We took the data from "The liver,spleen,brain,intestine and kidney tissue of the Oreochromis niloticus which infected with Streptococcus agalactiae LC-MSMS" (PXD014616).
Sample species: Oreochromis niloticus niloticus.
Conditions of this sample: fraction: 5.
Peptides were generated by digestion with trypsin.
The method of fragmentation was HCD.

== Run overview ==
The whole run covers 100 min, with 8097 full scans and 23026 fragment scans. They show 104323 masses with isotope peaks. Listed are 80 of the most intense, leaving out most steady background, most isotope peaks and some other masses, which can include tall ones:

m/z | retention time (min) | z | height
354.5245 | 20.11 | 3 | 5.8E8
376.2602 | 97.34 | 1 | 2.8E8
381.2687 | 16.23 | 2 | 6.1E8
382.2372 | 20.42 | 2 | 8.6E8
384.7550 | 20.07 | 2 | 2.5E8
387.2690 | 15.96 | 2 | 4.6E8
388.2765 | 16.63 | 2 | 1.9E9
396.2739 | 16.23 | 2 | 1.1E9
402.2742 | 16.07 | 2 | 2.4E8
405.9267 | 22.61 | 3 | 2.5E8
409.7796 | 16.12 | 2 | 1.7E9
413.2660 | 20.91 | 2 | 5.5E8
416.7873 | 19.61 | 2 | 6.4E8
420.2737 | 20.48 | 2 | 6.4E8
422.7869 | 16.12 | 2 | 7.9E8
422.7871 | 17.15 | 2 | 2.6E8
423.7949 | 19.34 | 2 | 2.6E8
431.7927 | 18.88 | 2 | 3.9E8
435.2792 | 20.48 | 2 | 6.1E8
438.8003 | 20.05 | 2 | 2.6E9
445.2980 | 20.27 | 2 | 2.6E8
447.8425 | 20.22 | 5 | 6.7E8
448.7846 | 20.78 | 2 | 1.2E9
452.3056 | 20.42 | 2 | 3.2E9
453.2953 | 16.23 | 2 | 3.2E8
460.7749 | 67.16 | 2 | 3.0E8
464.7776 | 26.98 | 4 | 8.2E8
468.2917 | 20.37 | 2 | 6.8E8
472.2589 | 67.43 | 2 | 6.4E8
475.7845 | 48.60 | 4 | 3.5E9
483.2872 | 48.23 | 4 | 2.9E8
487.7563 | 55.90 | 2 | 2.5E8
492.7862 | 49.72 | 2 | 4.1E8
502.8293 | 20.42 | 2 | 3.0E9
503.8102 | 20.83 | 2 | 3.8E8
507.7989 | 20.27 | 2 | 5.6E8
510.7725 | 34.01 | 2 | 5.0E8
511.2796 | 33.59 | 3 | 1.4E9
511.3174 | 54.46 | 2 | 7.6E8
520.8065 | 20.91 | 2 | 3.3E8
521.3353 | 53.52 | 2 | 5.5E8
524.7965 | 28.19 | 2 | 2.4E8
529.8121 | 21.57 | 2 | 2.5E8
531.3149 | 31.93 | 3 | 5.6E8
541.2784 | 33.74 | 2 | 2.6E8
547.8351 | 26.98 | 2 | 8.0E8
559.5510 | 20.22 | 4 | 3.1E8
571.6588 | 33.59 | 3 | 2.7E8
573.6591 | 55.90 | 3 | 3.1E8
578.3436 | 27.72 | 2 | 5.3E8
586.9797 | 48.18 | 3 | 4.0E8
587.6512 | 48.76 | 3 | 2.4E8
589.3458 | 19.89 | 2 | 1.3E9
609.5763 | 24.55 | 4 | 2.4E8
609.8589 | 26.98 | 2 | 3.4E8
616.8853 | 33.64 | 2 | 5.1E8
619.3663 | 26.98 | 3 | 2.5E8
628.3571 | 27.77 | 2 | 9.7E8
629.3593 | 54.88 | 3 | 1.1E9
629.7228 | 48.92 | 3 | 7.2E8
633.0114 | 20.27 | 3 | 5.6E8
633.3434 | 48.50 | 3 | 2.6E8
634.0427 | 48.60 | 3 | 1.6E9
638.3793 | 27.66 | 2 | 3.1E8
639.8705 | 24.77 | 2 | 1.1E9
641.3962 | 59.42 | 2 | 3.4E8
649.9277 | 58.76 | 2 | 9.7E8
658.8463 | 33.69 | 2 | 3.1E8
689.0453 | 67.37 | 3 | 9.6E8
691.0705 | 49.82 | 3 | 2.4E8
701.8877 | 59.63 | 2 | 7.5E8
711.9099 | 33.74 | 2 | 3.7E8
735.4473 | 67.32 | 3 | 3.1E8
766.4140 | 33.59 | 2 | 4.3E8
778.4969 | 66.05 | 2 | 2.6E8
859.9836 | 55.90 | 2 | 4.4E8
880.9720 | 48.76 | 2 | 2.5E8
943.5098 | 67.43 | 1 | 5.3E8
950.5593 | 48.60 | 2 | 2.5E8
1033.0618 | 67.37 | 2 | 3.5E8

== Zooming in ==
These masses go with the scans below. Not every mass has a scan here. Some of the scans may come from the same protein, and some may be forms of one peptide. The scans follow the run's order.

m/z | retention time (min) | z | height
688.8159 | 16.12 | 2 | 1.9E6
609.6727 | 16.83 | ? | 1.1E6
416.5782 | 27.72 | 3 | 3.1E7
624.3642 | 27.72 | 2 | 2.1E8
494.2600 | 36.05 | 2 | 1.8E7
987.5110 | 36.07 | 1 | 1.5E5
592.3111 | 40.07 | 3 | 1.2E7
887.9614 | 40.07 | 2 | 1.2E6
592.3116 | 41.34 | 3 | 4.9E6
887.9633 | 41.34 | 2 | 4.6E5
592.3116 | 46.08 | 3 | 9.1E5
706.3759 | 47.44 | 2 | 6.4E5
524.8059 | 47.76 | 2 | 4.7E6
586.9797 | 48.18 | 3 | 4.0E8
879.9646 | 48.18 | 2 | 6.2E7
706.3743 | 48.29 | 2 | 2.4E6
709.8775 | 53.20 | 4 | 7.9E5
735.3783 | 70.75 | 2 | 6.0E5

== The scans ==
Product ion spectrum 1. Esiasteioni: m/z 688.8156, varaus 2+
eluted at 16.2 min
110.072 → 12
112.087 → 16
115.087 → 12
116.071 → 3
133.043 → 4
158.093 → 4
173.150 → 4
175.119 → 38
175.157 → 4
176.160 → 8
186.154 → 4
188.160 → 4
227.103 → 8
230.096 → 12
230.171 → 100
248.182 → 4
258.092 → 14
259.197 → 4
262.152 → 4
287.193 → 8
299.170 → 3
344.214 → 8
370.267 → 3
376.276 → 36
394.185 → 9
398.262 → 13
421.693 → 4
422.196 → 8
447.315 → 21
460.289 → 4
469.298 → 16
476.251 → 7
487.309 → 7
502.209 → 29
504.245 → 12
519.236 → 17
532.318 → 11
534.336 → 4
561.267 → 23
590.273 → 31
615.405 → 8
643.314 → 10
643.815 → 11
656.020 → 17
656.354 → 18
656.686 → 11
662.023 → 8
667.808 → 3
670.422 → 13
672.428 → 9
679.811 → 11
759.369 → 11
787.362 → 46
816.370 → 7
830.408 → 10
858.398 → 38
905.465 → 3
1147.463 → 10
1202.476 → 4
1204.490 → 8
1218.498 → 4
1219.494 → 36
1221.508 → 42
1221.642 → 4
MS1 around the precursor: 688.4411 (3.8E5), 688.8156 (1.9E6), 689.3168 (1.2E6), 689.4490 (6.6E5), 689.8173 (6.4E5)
Peaks accounted for: 175.119 -> y1+ +R; 262.152 -> y2+ +S; 519.236 -> y4+ +PC[+57.0215]; 590.273 -> y5+ +A; 816.370 -> y7+ +PE; 287.193 -> b1+ +[+229.1629]-G; 344.214 -> b2+ +G; 504.245 -> b3+ +C[+57.0215]; 561.267 -> b4+ +G; 787.362 -> b6+ +PE; 858.398 -> b7+ +A; 158.093 -> y1-NH3+; 502.209 -> y4-NH3+; 259.197 -> a1+; 476.251 -> a3+; 759.369 -> a6+; 830.408 -> a7+; 679.811 -> p-H2O++; 112.087 -> imm. R-NH3; 133.043 -> imm. C(cam); 230.171 -> cleaved tag
Potential peptides:
1. [+229.1629]-GGC[+57.0215]GPEAPC[+57.0215]SR [secure, 99%]
Protein: TRIO and F-actin binding protein b (triobpb, A0A669BJW1)

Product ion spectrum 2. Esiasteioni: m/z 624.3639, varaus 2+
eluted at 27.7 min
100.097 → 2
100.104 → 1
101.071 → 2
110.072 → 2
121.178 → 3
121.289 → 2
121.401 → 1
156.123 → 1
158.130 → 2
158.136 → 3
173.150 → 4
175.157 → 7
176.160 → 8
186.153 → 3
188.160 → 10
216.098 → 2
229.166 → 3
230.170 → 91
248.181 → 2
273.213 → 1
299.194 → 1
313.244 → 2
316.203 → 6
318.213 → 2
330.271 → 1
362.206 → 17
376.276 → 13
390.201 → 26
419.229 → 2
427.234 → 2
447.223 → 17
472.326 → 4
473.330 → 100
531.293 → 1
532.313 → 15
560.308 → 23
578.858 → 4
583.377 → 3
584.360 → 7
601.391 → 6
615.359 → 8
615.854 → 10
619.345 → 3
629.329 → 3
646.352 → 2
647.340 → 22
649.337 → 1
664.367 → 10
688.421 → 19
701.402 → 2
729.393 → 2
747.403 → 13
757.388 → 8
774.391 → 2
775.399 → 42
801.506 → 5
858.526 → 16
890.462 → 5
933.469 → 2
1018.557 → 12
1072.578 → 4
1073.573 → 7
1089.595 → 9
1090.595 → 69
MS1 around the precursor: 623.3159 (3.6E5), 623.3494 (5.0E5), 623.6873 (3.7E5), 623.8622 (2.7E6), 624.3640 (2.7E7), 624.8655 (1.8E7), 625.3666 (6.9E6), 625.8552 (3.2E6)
Peaks accounted for: 376.276 -> y1+ +K[+229.1629]; 473.330 -> y2+ +P; 601.391 -> y3+ +Q; 688.421 -> y4+ +S; 801.506 -> y5+ +L; 858.526 -> y6+ +G; 390.201 -> b1+ +[+229.1629]-C[+57.0215]; 447.223 -> b2+ +G; 560.308 -> b3+ +L; 647.340 -> b4+ +S; 775.399 -> b5+ +Q; 583.377 -> y3-H2O+; 584.360 -> y3-NH3+; 629.329 -> b4-H2O+; 757.388 -> b5-H2O+; 362.206 -> a1+; 419.229 -> a2+; 532.313 -> a3+; 619.345 -> a4+; 747.403 -> a5+; 615.359 -> p-H2O++; 615.854 -> p-NH3++; 216.098 -> SQ internal; 101.071 -> imm. Q; 230.170 -> cleaved tag
Potential peptides:
1. [+229.1629]-C[+57.0215]GLSQPK[+229.1629] [secure, 99%]
Protein: Myeloid-specific peroxidase (mpx, I3J6I9)

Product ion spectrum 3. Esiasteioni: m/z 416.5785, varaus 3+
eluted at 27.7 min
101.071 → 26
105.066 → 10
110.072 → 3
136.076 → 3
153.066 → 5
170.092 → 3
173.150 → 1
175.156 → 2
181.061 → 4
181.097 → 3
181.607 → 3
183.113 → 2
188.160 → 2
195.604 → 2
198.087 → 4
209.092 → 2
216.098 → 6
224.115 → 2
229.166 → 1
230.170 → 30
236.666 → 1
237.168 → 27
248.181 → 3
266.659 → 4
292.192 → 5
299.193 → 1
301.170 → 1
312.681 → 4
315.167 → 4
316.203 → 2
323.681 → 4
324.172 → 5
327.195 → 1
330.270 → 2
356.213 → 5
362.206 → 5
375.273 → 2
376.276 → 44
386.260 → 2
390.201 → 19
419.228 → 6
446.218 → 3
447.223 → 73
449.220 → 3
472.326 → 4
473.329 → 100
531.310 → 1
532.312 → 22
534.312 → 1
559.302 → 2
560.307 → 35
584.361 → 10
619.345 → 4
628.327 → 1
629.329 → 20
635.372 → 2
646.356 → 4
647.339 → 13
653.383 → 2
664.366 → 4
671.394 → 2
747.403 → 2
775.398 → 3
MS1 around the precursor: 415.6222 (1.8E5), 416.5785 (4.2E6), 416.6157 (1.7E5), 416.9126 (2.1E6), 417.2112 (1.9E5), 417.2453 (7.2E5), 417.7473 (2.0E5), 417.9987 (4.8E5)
The same neutral mass as scan 2, in a different charge state and at about the same time. The peaks in common include that scan's b1+, b2+, b3+, b4+, b5+, y1+ and y2+.
Peaks accounted for: 376.276 -> y1+ +K[+229.1629]; 473.329 -> y2+ +P; 237.168 -> y2++; 390.201 -> b1+ +[+229.1629]-C[+57.0215]; 447.223 -> b2+ +G; 560.307 -> b3+ +L; 647.339 -> b4+ +S; 775.398 -> b5+ +Q; 584.361 -> y3-NH3+; 671.394 -> y4-NH3+; 629.329 -> b4-H2O+; 362.206 -> a1+; 419.228 -> a2+; 532.312 -> a3+; 619.345 -> a4+; 747.403 -> a5+; 198.087 -> SQ-H2O internal; 216.098 -> SQ internal; 101.071 -> imm. Q; 230.170 -> cleaved tag
Potential peptides:
1. [+229.1629]-C[+57.0215]GLSQPK[+229.1629] [secure, 99%]
Protein: Myeloid-specific peroxidase (mpx, I3J6I9)

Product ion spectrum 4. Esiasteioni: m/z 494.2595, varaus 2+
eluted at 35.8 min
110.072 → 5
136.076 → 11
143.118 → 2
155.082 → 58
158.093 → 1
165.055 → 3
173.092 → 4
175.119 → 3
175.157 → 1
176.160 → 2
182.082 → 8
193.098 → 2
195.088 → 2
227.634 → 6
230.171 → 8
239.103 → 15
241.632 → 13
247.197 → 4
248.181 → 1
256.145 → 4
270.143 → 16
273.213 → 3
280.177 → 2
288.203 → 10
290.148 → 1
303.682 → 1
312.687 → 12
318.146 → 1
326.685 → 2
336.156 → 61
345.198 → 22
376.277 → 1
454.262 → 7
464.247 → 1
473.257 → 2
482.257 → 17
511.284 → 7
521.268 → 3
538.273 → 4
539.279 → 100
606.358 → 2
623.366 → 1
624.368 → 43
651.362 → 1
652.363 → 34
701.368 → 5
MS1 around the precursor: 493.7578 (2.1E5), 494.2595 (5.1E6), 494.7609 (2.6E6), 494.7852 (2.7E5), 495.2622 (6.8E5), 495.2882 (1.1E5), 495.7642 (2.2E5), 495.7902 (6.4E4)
Peaks accounted for: 182.082 -> y1+ +Y; 239.103 -> y2+ +G; 336.156 -> y3+ +P; 345.198 -> b1+ +[+229.1629]-D; 482.257 -> b2+ +H; 539.279 -> b3+ +G; 652.363 -> b4+ +I; 326.685 -> b4++; 318.146 -> y3-H2O+; 464.247 -> b2-H2O+; 521.268 -> b3-H2O+; 454.262 -> a2+; 511.284 -> a3+; 624.368 -> a4+; 155.082 -> PG internal; 195.088 -> HG internal; 110.072 -> imm. H; 136.076 -> imm. Y; 230.171 -> cleaved tag
Potential peptides:
1. [+229.1629]-DHGIPGY [secure, 98%]
Protein: Myeloid-specific peroxidase (mpx, I3J6I9)

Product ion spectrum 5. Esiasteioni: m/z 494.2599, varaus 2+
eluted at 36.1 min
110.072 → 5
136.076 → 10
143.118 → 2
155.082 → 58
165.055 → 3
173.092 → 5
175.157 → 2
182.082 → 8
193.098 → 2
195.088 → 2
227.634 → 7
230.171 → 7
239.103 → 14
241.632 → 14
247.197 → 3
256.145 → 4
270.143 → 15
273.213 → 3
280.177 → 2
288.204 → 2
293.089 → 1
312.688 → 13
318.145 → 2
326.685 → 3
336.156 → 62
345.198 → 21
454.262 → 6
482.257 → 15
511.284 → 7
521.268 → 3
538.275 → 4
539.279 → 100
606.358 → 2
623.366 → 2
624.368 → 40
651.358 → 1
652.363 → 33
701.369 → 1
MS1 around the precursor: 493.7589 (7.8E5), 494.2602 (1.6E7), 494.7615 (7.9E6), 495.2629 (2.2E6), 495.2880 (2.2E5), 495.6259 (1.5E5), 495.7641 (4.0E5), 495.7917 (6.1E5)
Same precursor as scan 4 and at about the same time. Shared peaks include that scan's b1+, b2+, b3+, b4+, b4++, y1+, y2+ and y3+.
Peaks accounted for: 182.082 -> y1+ +Y; 239.103 -> y2+ +G; 336.156 -> y3+ +P; 345.198 -> b1+ +[+229.1629]-D; 482.257 -> b2+ +H; 539.279 -> b3+ +G; 652.363 -> b4+ +I; 326.685 -> b4++; 318.145 -> y3-H2O+; 521.268 -> b3-H2O+; 454.262 -> a2+; 511.284 -> a3+; 624.368 -> a4+; 155.082 -> PG internal; 195.088 -> HG internal; 110.072 -> imm. H; 136.076 -> imm. Y; 230.171 -> cleaved tag
Potential peptides:
1. [+229.1629]-DHGIPGY [secure, 98%]
Protein: Myeloid-specific peroxidase (mpx, I3J6I9)

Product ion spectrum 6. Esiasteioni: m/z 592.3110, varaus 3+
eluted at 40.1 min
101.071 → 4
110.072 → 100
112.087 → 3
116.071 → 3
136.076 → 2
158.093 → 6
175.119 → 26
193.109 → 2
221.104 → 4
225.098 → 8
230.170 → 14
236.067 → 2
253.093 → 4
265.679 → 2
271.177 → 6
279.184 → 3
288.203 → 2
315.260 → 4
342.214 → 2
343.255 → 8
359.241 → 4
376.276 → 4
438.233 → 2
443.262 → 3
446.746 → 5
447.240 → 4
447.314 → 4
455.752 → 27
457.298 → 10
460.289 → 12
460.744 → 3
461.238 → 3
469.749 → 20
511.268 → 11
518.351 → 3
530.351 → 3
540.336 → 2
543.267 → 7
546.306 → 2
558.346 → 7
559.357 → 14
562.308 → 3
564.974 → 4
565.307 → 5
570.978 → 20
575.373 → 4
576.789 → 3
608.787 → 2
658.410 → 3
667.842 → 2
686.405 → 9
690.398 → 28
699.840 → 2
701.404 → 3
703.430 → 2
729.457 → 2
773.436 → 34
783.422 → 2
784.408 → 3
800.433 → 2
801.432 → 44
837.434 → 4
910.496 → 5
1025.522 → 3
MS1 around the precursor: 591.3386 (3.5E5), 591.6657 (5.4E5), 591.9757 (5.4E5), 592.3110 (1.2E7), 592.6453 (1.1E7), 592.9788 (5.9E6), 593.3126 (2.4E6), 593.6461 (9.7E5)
Peaks accounted for: 175.119 -> y1+ +R; 288.203 -> y2+ +L; 359.241 -> y3+ +A; 460.289 -> y4+ +T; 559.357 -> y5+ +V; 690.398 -> y6+ +M; 837.434 -> y7+ +M[+15.9949]; 343.255 -> b1+ +[+229.1629]-L; 457.298 -> b2+ +N; 558.346 -> b3+ +T; 686.405 -> b4+ +Q; 801.432 -> b5+ +D; 469.749 -> b6++ +H; 543.267 -> b7++ +M[+15.9949]; 608.787 -> b8++ +M; 158.093 -> y1-NH3+; 271.177 -> y2-NH3+; 342.214 -> y3-NH3+; 443.262 -> y4-NH3+; 910.496 -> y8-CH4SO+; 1025.522 -> y9-CH4SO+; 540.336 -> b3-H2O+; 783.422 -> b5-H2O+; 784.408 -> b5-NH3+; 460.744 -> b6-H2O++; 461.238 -> b6-NH3++; 699.840 -> b10-H2O++; 315.260 -> a1+; 530.351 -> a3+; 658.410 -> a4+; 773.436 -> a5+; 570.978 -> p-CH4SO+++; 225.098 -> DH-CO internal; 253.093 -> DH internal; 101.071 -> imm. Q; 110.072 -> imm. H; 112.087 -> imm. R-NH3; 230.170 -> cleaved tag
Potential peptides:
1. [+229.1629]-LNTQDHM[+15.9949]MVTALR [secure, 99%]
Protein: Myeloid-specific peroxidase (mpx, I3J6I9)

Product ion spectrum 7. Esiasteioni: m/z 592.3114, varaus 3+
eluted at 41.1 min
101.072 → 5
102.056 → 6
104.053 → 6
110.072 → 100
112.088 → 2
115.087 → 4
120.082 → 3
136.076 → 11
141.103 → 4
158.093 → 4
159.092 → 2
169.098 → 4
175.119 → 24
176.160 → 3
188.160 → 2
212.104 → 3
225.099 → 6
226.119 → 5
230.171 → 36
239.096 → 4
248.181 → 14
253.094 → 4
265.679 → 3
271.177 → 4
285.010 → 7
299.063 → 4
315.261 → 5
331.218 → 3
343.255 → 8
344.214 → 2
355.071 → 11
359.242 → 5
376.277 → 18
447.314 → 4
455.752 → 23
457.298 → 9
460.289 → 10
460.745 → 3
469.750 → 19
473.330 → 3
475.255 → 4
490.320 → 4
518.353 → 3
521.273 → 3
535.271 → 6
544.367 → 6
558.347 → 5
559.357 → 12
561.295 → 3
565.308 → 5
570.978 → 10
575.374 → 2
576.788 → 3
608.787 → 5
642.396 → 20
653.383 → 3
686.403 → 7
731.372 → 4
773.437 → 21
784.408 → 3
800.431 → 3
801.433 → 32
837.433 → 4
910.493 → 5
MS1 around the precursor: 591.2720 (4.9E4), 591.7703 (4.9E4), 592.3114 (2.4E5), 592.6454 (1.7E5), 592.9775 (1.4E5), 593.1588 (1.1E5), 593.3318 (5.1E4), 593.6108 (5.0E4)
Same precursor as scan 6. A modification may sit on another residue here, which would move the fragments between the two sites. Recurring here: scan 6's b5+, b6++, b8++, y1+, y3+, y4+, y5+ and y7+.
Peaks accounted for: 175.119 -> y1+ +R; 359.242 -> y3+ +AL; 460.289 -> y4+ +T; 559.357 -> y5+ +V; 837.433 -> y7+ +MM[+15.9949]; 343.255 -> b1+ +[+229.1629]-L; 457.298 -> b2+ +N; 558.347 -> b3+ +T; 686.403 -> b4+ +Q; 801.433 -> b5+ +D; 469.750 -> b6++ +H; 535.271 -> b7++ +M; 608.787 -> b8++ +M[+15.9949]; 158.093 -> y1-NH3+; 271.177 -> y2-NH3+; 642.396 -> y6-CH4SO+; 910.493 -> y8-CH4SO+; 784.408 -> b5-NH3+; 460.745 -> b6-H2O++; 315.261 -> a1+; 773.437 -> a5+; 570.978 -> p-CH4SO+++; 225.099 -> DH-CO internal; 253.094 -> DH internal; 101.072 -> imm. Q; 104.053 -> imm. M; 110.072 -> imm. H; 112.088 -> imm. R-NH3; 230.171 -> cleaved tag
Potential peptides:
1. [+229.1629]-LNTQDHMM[+15.9949]VTALR [probable, 90%]
2. [+229.1629]-LNTQDHM[+15.9949]MVTALR [outside chance, 5%]
Protein: Myeloid-specific peroxidase (mpx, I3J6I9)

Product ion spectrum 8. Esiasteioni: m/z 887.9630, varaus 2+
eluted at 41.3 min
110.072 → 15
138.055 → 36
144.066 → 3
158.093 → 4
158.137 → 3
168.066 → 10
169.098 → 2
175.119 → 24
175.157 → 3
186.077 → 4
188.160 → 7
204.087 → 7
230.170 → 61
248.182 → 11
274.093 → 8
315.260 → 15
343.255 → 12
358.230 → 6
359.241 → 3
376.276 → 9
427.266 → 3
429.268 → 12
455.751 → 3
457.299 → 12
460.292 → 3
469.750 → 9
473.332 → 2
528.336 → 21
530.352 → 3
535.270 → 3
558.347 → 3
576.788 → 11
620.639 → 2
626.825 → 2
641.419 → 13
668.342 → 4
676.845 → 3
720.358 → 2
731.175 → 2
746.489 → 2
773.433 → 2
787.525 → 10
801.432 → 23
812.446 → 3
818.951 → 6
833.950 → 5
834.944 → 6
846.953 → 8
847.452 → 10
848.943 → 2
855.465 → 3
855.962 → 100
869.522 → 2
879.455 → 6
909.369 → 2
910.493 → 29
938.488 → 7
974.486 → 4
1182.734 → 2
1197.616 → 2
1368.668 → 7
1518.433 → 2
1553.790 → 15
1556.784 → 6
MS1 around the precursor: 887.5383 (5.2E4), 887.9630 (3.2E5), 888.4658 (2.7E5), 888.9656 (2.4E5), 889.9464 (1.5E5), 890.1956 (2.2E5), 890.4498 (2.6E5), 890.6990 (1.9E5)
The same neutral mass as scan 6, in a different charge state. A modification may sit on another residue here, which would move the fragments between the two sites. The peaks in common include that scan's b1+, b2+, b3+, b5+, b6++, y1+, y3+ and y4+.
Peaks accounted for: 175.119 -> y1+ +R; 359.241 -> y3+ +AL; 460.292 -> y4+ +T; 974.486 -> y8+; 343.255 -> b1+ +[+229.1629]-L; 457.299 -> b2+ +N; 558.347 -> b3+ +T; 801.432 -> b5+ +QD; 938.488 -> b6+ +H; 469.750 -> b6++; 535.270 -> b7++ +M; 158.093 -> y1-NH3+; 1368.668 -> y12-CH4SO+; 315.260 -> a1+; 530.352 -> a3+; 773.433 -> a5+; 910.493 -> a6+; 855.962 -> p-CH4SO++; 879.455 -> p-NH3++; 110.072 -> imm. H; 230.170 -> cleaved tag
Potential peptides:
1. [+229.1629]-LNTQDHMM[+15.9949]VTALR [probable, 90%]
2. [+229.1629]-LNTQDHM[+15.9949]MVTALR [outside chance, 10%]
Protein: Myeloid-specific peroxidase (mpx, I3J6I9)

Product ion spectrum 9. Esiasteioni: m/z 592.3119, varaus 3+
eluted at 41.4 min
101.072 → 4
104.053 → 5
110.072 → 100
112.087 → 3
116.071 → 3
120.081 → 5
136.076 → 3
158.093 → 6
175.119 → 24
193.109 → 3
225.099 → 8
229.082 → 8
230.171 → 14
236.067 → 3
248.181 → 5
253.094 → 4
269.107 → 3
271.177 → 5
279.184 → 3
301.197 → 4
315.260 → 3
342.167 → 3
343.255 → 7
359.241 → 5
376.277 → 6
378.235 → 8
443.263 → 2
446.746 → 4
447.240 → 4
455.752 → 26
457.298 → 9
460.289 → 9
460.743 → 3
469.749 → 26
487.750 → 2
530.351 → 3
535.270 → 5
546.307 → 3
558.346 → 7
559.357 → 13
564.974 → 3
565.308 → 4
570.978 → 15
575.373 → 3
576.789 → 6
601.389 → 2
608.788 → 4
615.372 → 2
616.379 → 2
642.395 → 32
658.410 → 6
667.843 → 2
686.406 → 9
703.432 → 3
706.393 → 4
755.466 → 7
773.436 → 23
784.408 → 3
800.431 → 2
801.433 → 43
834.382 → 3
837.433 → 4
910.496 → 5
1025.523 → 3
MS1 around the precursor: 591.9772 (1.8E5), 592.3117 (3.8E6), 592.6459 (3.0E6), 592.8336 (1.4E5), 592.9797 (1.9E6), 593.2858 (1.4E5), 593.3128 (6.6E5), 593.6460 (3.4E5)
The same precursor as scan 7 and at about the same time. Recurring here: scan 7's b6++, b7++, b8++, y1+, y3+, y4+, y5+ and y7+.
Peaks accounted for: 175.119 -> y1+ +R; 359.241 -> y3+ +AL; 460.289 -> y4+ +T; 559.357 -> y5+ +V; 706.393 -> y6+ +M[+15.9949]; 837.433 -> y7+ +M; 487.750 -> y8++ +H; 343.255 -> b1+ +[+229.1629]-L; 457.298 -> b2+ +N; 558.346 -> b3+ +T; 686.406 -> b4+ +Q; 801.433 -> b5+ +D; 469.749 -> b6++ +H; 535.270 -> b7++ +M; 608.788 -> b8++ +M[+15.9949]; 158.093 -> y1-NH3+; 271.177 -> y2-NH3+; 443.263 -> y4-NH3+; 642.395 -> y6-CH4SO+; 910.496 -> y8-CH4SO+; 455.752 -> y8-CH4SO++; 1025.523 -> y9-CH4SO+; 784.408 -> b5-NH3+; 460.743 -> b6-H2O++; 315.260 -> a1+; 530.351 -> a3+; 658.410 -> a4+; 773.436 -> a5+; 570.978 -> p-CH4SO+++; 225.099 -> DH-CO internal; 253.094 -> DH internal; 269.107 -> HM internal; 101.072 -> imm. Q; 104.053 -> imm. M; 110.072 -> imm. H; 112.087 -> imm. R-NH3; 230.171 -> cleaved tag
Potential peptides:
1. [+229.1629]-LNTQDHMM[+15.9949]VTALR [secure, 99%]
Protein: Myeloid-specific peroxidase (mpx, I3J6I9)

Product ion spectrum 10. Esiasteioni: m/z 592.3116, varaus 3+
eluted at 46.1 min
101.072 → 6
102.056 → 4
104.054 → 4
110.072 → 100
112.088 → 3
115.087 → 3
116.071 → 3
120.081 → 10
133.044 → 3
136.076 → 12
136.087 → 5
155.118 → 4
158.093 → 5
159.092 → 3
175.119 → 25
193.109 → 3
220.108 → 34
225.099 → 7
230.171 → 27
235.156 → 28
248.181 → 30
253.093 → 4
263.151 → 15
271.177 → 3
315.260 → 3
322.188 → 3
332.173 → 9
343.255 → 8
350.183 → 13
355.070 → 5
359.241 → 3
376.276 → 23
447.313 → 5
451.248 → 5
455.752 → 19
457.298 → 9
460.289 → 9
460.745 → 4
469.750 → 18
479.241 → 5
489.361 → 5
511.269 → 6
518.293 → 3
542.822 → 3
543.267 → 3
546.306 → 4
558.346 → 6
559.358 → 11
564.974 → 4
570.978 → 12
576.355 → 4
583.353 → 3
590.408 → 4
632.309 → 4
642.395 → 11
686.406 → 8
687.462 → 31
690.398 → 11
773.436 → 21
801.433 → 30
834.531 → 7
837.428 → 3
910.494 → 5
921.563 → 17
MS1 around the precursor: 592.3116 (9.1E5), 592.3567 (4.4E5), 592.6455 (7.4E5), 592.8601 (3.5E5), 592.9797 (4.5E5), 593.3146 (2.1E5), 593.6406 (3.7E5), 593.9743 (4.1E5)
Same precursor as scan 7, but 5 min later. A modification may sit on another residue here, which would move the fragments between the two sites. The peaks in common include scan 7's b4+, b5+, b6++, y1+, y3+, y4+, y5+ and y7+.
Peaks accounted for: 175.119 -> y1+ +R; 359.241 -> y3+ +AL; 460.289 -> y4+ +T; 559.358 -> y5+ +V; 690.398 -> y6+ +M; 837.428 -> y7+ +M[+15.9949]; 343.255 -> b1+ +[+229.1629]-L; 457.298 -> b2+ +N; 558.346 -> b3+ +T; 686.406 -> b4+ +Q; 801.433 -> b5+ +D; 469.750 -> b6++ +H; 543.267 -> b7++ +M[+15.9949]; 158.093 -> y1-NH3+; 271.177 -> y2-NH3+; 910.494 -> y8-CH4SO+; 479.241 -> y8-NH3++; 460.745 -> b6-H2O++; 315.260 -> a1+; 773.436 -> a5+; 570.978 -> p-CH4SO+++; 101.072 -> imm. Q; 104.054 -> imm. M; 110.072 -> imm. H; 112.088 -> imm. R-NH3; 230.171 -> cleaved tag
Potential peptides:
1. [+229.1629]-LNTQDHM[+15.9949]MVTALR [secure, 99%]
Protein: Myeloid-specific peroxidase (mpx, I3J6I9)

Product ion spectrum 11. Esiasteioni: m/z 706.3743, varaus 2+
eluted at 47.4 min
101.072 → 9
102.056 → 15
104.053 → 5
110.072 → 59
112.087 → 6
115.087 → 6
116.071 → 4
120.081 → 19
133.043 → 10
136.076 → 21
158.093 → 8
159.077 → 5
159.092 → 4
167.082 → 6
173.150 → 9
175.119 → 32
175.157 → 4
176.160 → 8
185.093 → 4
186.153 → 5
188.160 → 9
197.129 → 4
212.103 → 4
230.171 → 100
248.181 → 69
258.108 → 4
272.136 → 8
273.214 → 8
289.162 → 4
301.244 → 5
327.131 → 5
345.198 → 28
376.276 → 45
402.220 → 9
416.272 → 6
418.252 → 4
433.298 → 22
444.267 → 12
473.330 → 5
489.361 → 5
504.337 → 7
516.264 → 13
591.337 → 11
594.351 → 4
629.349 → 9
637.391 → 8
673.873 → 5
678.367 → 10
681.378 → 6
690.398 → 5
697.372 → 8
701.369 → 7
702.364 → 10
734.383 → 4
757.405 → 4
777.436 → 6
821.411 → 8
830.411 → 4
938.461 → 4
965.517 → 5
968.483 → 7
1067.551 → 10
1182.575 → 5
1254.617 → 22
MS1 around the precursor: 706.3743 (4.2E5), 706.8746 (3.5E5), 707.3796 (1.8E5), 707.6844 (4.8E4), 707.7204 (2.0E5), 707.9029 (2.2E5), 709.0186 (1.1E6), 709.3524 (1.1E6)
Peaks accounted for: 175.119 -> y1+ +R; 289.162 -> y2+ +N; 734.383 -> y7+; 821.411 -> y8+ +S; 968.483 -> y9+ +F; 1067.551 -> y10+ +V; 345.198 -> b1+ +[+229.1629]-D; 444.267 -> b2+ +V; 591.337 -> b3+ +F; 678.367 -> b4+ +S; 777.436 -> b5+ +V; 965.517 -> b7+ +TS; 158.093 -> y1-NH3+; 272.136 -> y2-NH3+; 416.272 -> a2+; 697.372 -> p-H2O++; 112.087 -> imm. R-NH3; 120.081 -> imm. F; 230.171 -> cleaved tag
Potential peptides:
1. [+229.1629]-DVFSVTSASNR [secure, 99%]
Protein: Myeloid-specific peroxidase (mpx, I3J6I9)

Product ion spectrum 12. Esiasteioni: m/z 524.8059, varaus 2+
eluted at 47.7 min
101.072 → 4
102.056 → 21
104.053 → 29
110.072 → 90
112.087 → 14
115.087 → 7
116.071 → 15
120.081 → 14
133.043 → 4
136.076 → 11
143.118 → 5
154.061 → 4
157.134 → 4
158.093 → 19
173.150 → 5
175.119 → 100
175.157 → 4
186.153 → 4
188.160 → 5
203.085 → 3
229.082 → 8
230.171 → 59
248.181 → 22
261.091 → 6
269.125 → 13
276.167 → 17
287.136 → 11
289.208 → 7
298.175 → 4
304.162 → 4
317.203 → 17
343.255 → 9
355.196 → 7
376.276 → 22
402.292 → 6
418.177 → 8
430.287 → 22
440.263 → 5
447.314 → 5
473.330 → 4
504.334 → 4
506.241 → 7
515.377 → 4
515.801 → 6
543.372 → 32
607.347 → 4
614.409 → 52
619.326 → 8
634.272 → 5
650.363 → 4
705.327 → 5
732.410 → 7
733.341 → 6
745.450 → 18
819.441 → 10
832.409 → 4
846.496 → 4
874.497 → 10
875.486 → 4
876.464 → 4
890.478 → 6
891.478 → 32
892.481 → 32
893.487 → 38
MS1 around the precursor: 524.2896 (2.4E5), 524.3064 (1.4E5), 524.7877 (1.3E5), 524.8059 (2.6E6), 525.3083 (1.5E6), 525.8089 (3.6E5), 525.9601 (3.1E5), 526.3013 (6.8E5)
Peaks accounted for: 175.119 -> y1+ +R; 304.162 -> y2+ +E; 506.241 -> y4+ +AM; 619.326 -> y5+ +L; 732.410 -> y6+ +L; 317.203 -> b1+ +[+229.1629]-S; 430.287 -> b2+ +L; 543.372 -> b3+ +L; 614.409 -> b4+ +A; 745.450 -> b5+ +M; 874.497 -> b6+ +E; 158.093 -> y1-NH3+; 287.136 -> y2-NH3+; 418.177 -> y3-NH3+; 289.208 -> a1+; 402.292 -> a2+; 515.377 -> a3+; 846.496 -> a6+; 515.801 -> p-H2O++; 102.056 -> imm. E; 104.053 -> imm. M; 112.087 -> imm. R-NH3; 230.171 -> cleaved tag
Potential peptides:
1. [+229.1629]-SLLAMER [secure, 99%]
Protein: TRIO and F-actin binding protein b (triobpb, A0A669BJW1)

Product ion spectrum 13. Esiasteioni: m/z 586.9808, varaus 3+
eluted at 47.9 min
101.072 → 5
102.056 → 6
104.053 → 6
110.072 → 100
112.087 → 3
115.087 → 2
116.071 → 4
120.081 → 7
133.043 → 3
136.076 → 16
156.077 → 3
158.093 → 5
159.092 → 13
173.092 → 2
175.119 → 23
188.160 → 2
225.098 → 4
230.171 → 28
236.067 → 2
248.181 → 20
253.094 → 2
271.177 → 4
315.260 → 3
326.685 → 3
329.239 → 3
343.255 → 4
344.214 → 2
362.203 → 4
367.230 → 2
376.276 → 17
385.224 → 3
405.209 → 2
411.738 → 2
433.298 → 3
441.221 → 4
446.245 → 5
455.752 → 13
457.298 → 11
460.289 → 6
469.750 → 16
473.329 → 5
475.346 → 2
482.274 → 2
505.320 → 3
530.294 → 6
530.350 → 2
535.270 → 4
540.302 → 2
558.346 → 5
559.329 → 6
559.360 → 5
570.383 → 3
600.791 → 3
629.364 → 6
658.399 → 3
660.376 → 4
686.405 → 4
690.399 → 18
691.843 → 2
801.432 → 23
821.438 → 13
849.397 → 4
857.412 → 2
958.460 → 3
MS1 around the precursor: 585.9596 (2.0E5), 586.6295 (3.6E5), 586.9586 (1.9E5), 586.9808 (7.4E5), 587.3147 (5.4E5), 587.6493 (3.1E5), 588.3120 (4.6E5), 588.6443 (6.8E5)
Against scan 6, this peptide measures about 15.99 Da lighter. The peaks in common include scan 6's b3+, b4+, b5+, b6++, y1+, y4+, y5+ and y6+. Moved by the same mass, divided by the ion's charge: that scan's b7++ to 535.270, b8++ to 600.791, y7+ to 821.438.
Peaks accounted for: 175.119 -> y1+ +R; 460.289 -> y4+ +TAL; 559.360 -> y5+ +V; 690.399 -> y6+ +M; 821.438 -> y7+ +M; 343.255 -> b1+ +[+229.1629]-L; 457.298 -> b2+ +N; 558.346 -> b3+ +T; 686.405 -> b4+ +Q; 801.432 -> b5+ +D; 469.750 -> b6++ +H; 535.270 -> b7++ +M; 600.791 -> b8++ +M; 158.093 -> y1-NH3+; 271.177 -> y2-NH3+; 691.843 -> b10-H2O++; 315.260 -> a1+; 530.350 -> a3+; 173.092 -> TA internal; 225.098 -> DH-CO internal; 253.094 -> DH internal; 101.072 -> imm. Q; 104.053 -> imm. M; 110.072 -> imm. H; 112.087 -> imm. R-NH3; 230.171 -> cleaved tag
Potential peptides:
1. [+229.1629]-LNTQDHMMVTALR [secure, 99%]
Protein: Myeloid-specific peroxidase (mpx, I3J6I9)

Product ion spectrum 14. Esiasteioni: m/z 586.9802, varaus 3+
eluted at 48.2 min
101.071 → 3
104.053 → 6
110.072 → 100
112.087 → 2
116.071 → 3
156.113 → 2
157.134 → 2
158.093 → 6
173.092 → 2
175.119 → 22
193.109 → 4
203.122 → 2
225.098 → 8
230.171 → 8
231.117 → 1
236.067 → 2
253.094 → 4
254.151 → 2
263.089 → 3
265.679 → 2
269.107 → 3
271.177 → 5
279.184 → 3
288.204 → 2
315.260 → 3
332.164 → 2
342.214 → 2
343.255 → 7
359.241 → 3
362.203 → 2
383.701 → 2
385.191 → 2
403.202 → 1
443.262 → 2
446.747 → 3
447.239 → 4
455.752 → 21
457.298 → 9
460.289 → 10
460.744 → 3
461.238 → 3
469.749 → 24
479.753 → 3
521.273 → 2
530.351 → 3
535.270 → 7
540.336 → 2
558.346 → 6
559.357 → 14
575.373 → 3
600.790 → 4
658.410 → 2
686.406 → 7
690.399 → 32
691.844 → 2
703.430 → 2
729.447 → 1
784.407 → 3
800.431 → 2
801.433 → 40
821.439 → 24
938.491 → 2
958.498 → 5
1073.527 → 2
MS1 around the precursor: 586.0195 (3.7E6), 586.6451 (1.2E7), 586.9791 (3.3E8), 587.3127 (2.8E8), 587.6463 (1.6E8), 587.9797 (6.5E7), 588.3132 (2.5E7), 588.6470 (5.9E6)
The same precursor as scan 13 and at about the same time. Recurring here: that scan's b6++, b7++, b8++, y1+, y4+, y5+, y6+ and y7+.
Peaks accounted for: 175.119 -> y1+ +R; 288.204 -> y2+ +L; 359.241 -> y3+ +A; 460.289 -> y4+ +T; 559.357 -> y5+ +V; 690.399 -> y6+ +M; 821.439 -> y7+ +M; 958.498 -> y8+ +H; 479.753 -> y8++; 1073.527 -> y9+ +D; 343.255 -> b1+ +[+229.1629]-L; 457.298 -> b2+ +N; 558.346 -> b3+ +T; 686.406 -> b4+ +Q; 801.433 -> b5+ +D; 938.491 -> b6+ +H; 469.749 -> b6++; 535.270 -> b7++ +M; 600.790 -> b8++ +M; 158.093 -> y1-NH3+; 271.177 -> y2-NH3+; 342.214 -> y3-NH3+; 443.262 -> y4-NH3+; 540.336 -> b3-H2O+; 784.407 -> b5-NH3+; 460.744 -> b6-H2O++; 461.238 -> b6-NH3++; 691.844 -> b10-H2O++; 315.260 -> a1+; 530.351 -> a3+; 658.410 -> a4+; 173.092 -> TA internal; 203.122 -> MV-CO internal; 225.098 -> DH-CO internal; 231.117 -> MV internal; 253.094 -> DH internal; 263.089 -> MM internal; 269.107 -> HM internal; 332.164 -> MVT internal; 403.202 -> MVTA internal; 101.071 -> imm. Q; 104.053 -> imm. M; 110.072 -> imm. H; 112.087 -> imm. R-NH3; 230.171 -> cleaved tag
Potential peptides:
1. [+229.1629]-LNTQDHMMVTALR [secure, 99%]
Protein: Myeloid-specific peroxidase (mpx, I3J6I9)

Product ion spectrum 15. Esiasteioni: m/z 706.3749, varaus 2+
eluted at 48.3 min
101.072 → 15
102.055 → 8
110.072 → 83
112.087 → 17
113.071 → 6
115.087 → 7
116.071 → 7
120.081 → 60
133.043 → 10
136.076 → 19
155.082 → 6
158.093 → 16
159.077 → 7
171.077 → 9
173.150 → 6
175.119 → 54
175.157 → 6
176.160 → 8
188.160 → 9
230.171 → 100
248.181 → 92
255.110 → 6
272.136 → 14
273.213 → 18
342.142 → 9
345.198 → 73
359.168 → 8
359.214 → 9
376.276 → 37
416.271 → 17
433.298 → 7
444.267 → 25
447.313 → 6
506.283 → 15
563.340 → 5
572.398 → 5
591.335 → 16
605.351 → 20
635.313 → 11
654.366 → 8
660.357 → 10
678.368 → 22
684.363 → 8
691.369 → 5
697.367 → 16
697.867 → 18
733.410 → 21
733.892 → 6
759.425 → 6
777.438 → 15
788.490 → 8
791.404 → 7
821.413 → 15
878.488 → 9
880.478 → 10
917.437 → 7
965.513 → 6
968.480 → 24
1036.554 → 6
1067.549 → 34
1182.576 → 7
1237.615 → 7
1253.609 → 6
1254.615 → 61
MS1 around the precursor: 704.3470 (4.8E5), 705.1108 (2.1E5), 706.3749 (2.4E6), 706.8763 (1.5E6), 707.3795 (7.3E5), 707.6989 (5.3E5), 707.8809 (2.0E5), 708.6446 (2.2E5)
Same precursor as scan 11. Recurring here: scan 11's b3+, b4+, b5+, b7+, y1+, y8+, y9+ and y10+.
Peaks accounted for: 175.119 -> y1+ +R; 635.313 -> y6+; 821.413 -> y8+ +SV; 968.480 -> y9+ +F; 1067.549 -> y10+ +V; 345.198 -> b1+ +[+229.1629]-D; 444.267 -> b2+ +V; 591.335 -> b3+ +F; 678.368 -> b4+ +S; 777.438 -> b5+ +V; 878.488 -> b6+ +T; 965.513 -> b7+ +S; 1036.554 -> b8+ +A; 158.093 -> y1-NH3+; 272.136 -> y2-NH3+; 359.168 -> y3-NH3+; 660.357 -> b4-H2O+; 759.425 -> b5-H2O+; 416.271 -> a2+; 563.340 -> a3+; 697.367 -> p-H2O++; 697.867 -> p-NH3++; 159.077 -> SA internal; 112.087 -> imm. R-NH3; 120.081 -> imm. F; 230.171 -> cleaved tag
Potential peptides:
1. [+229.1629]-DVFSVTSASNR [secure, 99%]
Protein: Myeloid-specific peroxidase (mpx, I3J6I9)

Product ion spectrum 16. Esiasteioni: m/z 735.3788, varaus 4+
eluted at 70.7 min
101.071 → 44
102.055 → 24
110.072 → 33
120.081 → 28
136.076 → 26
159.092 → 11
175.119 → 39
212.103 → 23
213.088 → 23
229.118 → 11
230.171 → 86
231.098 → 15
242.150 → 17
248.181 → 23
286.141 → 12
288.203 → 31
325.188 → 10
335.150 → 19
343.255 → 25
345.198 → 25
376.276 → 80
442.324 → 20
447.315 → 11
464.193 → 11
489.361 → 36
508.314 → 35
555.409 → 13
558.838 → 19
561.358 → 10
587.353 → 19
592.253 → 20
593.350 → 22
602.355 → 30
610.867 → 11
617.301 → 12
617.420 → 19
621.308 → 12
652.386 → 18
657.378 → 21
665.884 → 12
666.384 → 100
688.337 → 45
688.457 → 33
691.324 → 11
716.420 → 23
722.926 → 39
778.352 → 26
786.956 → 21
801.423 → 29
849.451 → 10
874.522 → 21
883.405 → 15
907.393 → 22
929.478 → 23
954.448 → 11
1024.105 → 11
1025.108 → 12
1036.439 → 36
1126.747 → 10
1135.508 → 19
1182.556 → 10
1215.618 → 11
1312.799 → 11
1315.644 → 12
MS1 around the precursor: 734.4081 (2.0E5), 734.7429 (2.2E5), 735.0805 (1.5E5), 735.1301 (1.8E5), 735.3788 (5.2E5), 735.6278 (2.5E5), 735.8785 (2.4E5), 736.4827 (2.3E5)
Peaks accounted for: -
Potential peptides: unidentified
A peptide near this m/z would explain some peaks: [+229.1629]-FEDFDAVEIR, 2+, precursor 735.38. Ions: 175.119 -> y1+; 288.203 -> y2+; 587.353 -> y5+; 621.308 -> b3+; 849.451 -> y7+; 883.405 -> b5+; 1182.556 -> b8+

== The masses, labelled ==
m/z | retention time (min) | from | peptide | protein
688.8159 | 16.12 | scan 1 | [+229.1629]-GGC[+57.0215]GPEAPC[+57.0215]SR | triobpb
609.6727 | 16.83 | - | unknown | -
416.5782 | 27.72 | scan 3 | [+229.1629]-C[+57.0215]GLSQPK[+229.1629] | mpx
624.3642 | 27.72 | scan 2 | [+229.1629]-C[+57.0215]GLSQPK[+229.1629] | mpx
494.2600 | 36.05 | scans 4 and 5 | [+229.1629]-DHGIPGY | mpx
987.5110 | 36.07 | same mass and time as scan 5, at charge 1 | [+229.1629]-DHGIPGY | mpx
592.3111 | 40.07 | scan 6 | [+229.1629]-LNTQDHM[+15.9949]MVTALR | mpx
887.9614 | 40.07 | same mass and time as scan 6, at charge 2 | [+229.1629]-LNTQDHM[+15.9949]MVTALR | mpx
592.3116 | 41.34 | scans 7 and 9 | [+229.1629]-LNTQDHMM[+15.9949]VTALR | mpx
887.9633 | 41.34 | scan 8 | [+229.1629]-LNTQDHMM[+15.9949]VTALR (site uncertain) | mpx
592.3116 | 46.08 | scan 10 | [+229.1629]-LNTQDHM[+15.9949]MVTALR | mpx
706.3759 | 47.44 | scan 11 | [+229.1629]-DVFSVTSASNR | mpx
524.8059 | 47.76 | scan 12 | [+229.1629]-SLLAMER | triobpb
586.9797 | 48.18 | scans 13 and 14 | [+229.1629]-LNTQDHMMVTALR | mpx
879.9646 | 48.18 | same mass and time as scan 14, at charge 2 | [+229.1629]-LNTQDHMMVTALR | mpx
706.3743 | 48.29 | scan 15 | [+229.1629]-DVFSVTSASNR | mpx
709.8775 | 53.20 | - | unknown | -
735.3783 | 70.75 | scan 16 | unknown | -

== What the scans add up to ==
- Scans 1 and 12: 2 peptides of TRIO and F-actin binding protein b (triobpb, A0A669BJW1). These scans cover residues 279-296 of its 540 residues.
- Scans 2, 3, 4, 5, 6, 7, 8, 9, 10, 11, 13, 14 and 15: 4 peptides of Myeloid-specific peroxidase (mpx, I3J6I9). These scans cover residues 547-559, 583-589, 596-602 and 705-715 of its 810 residues.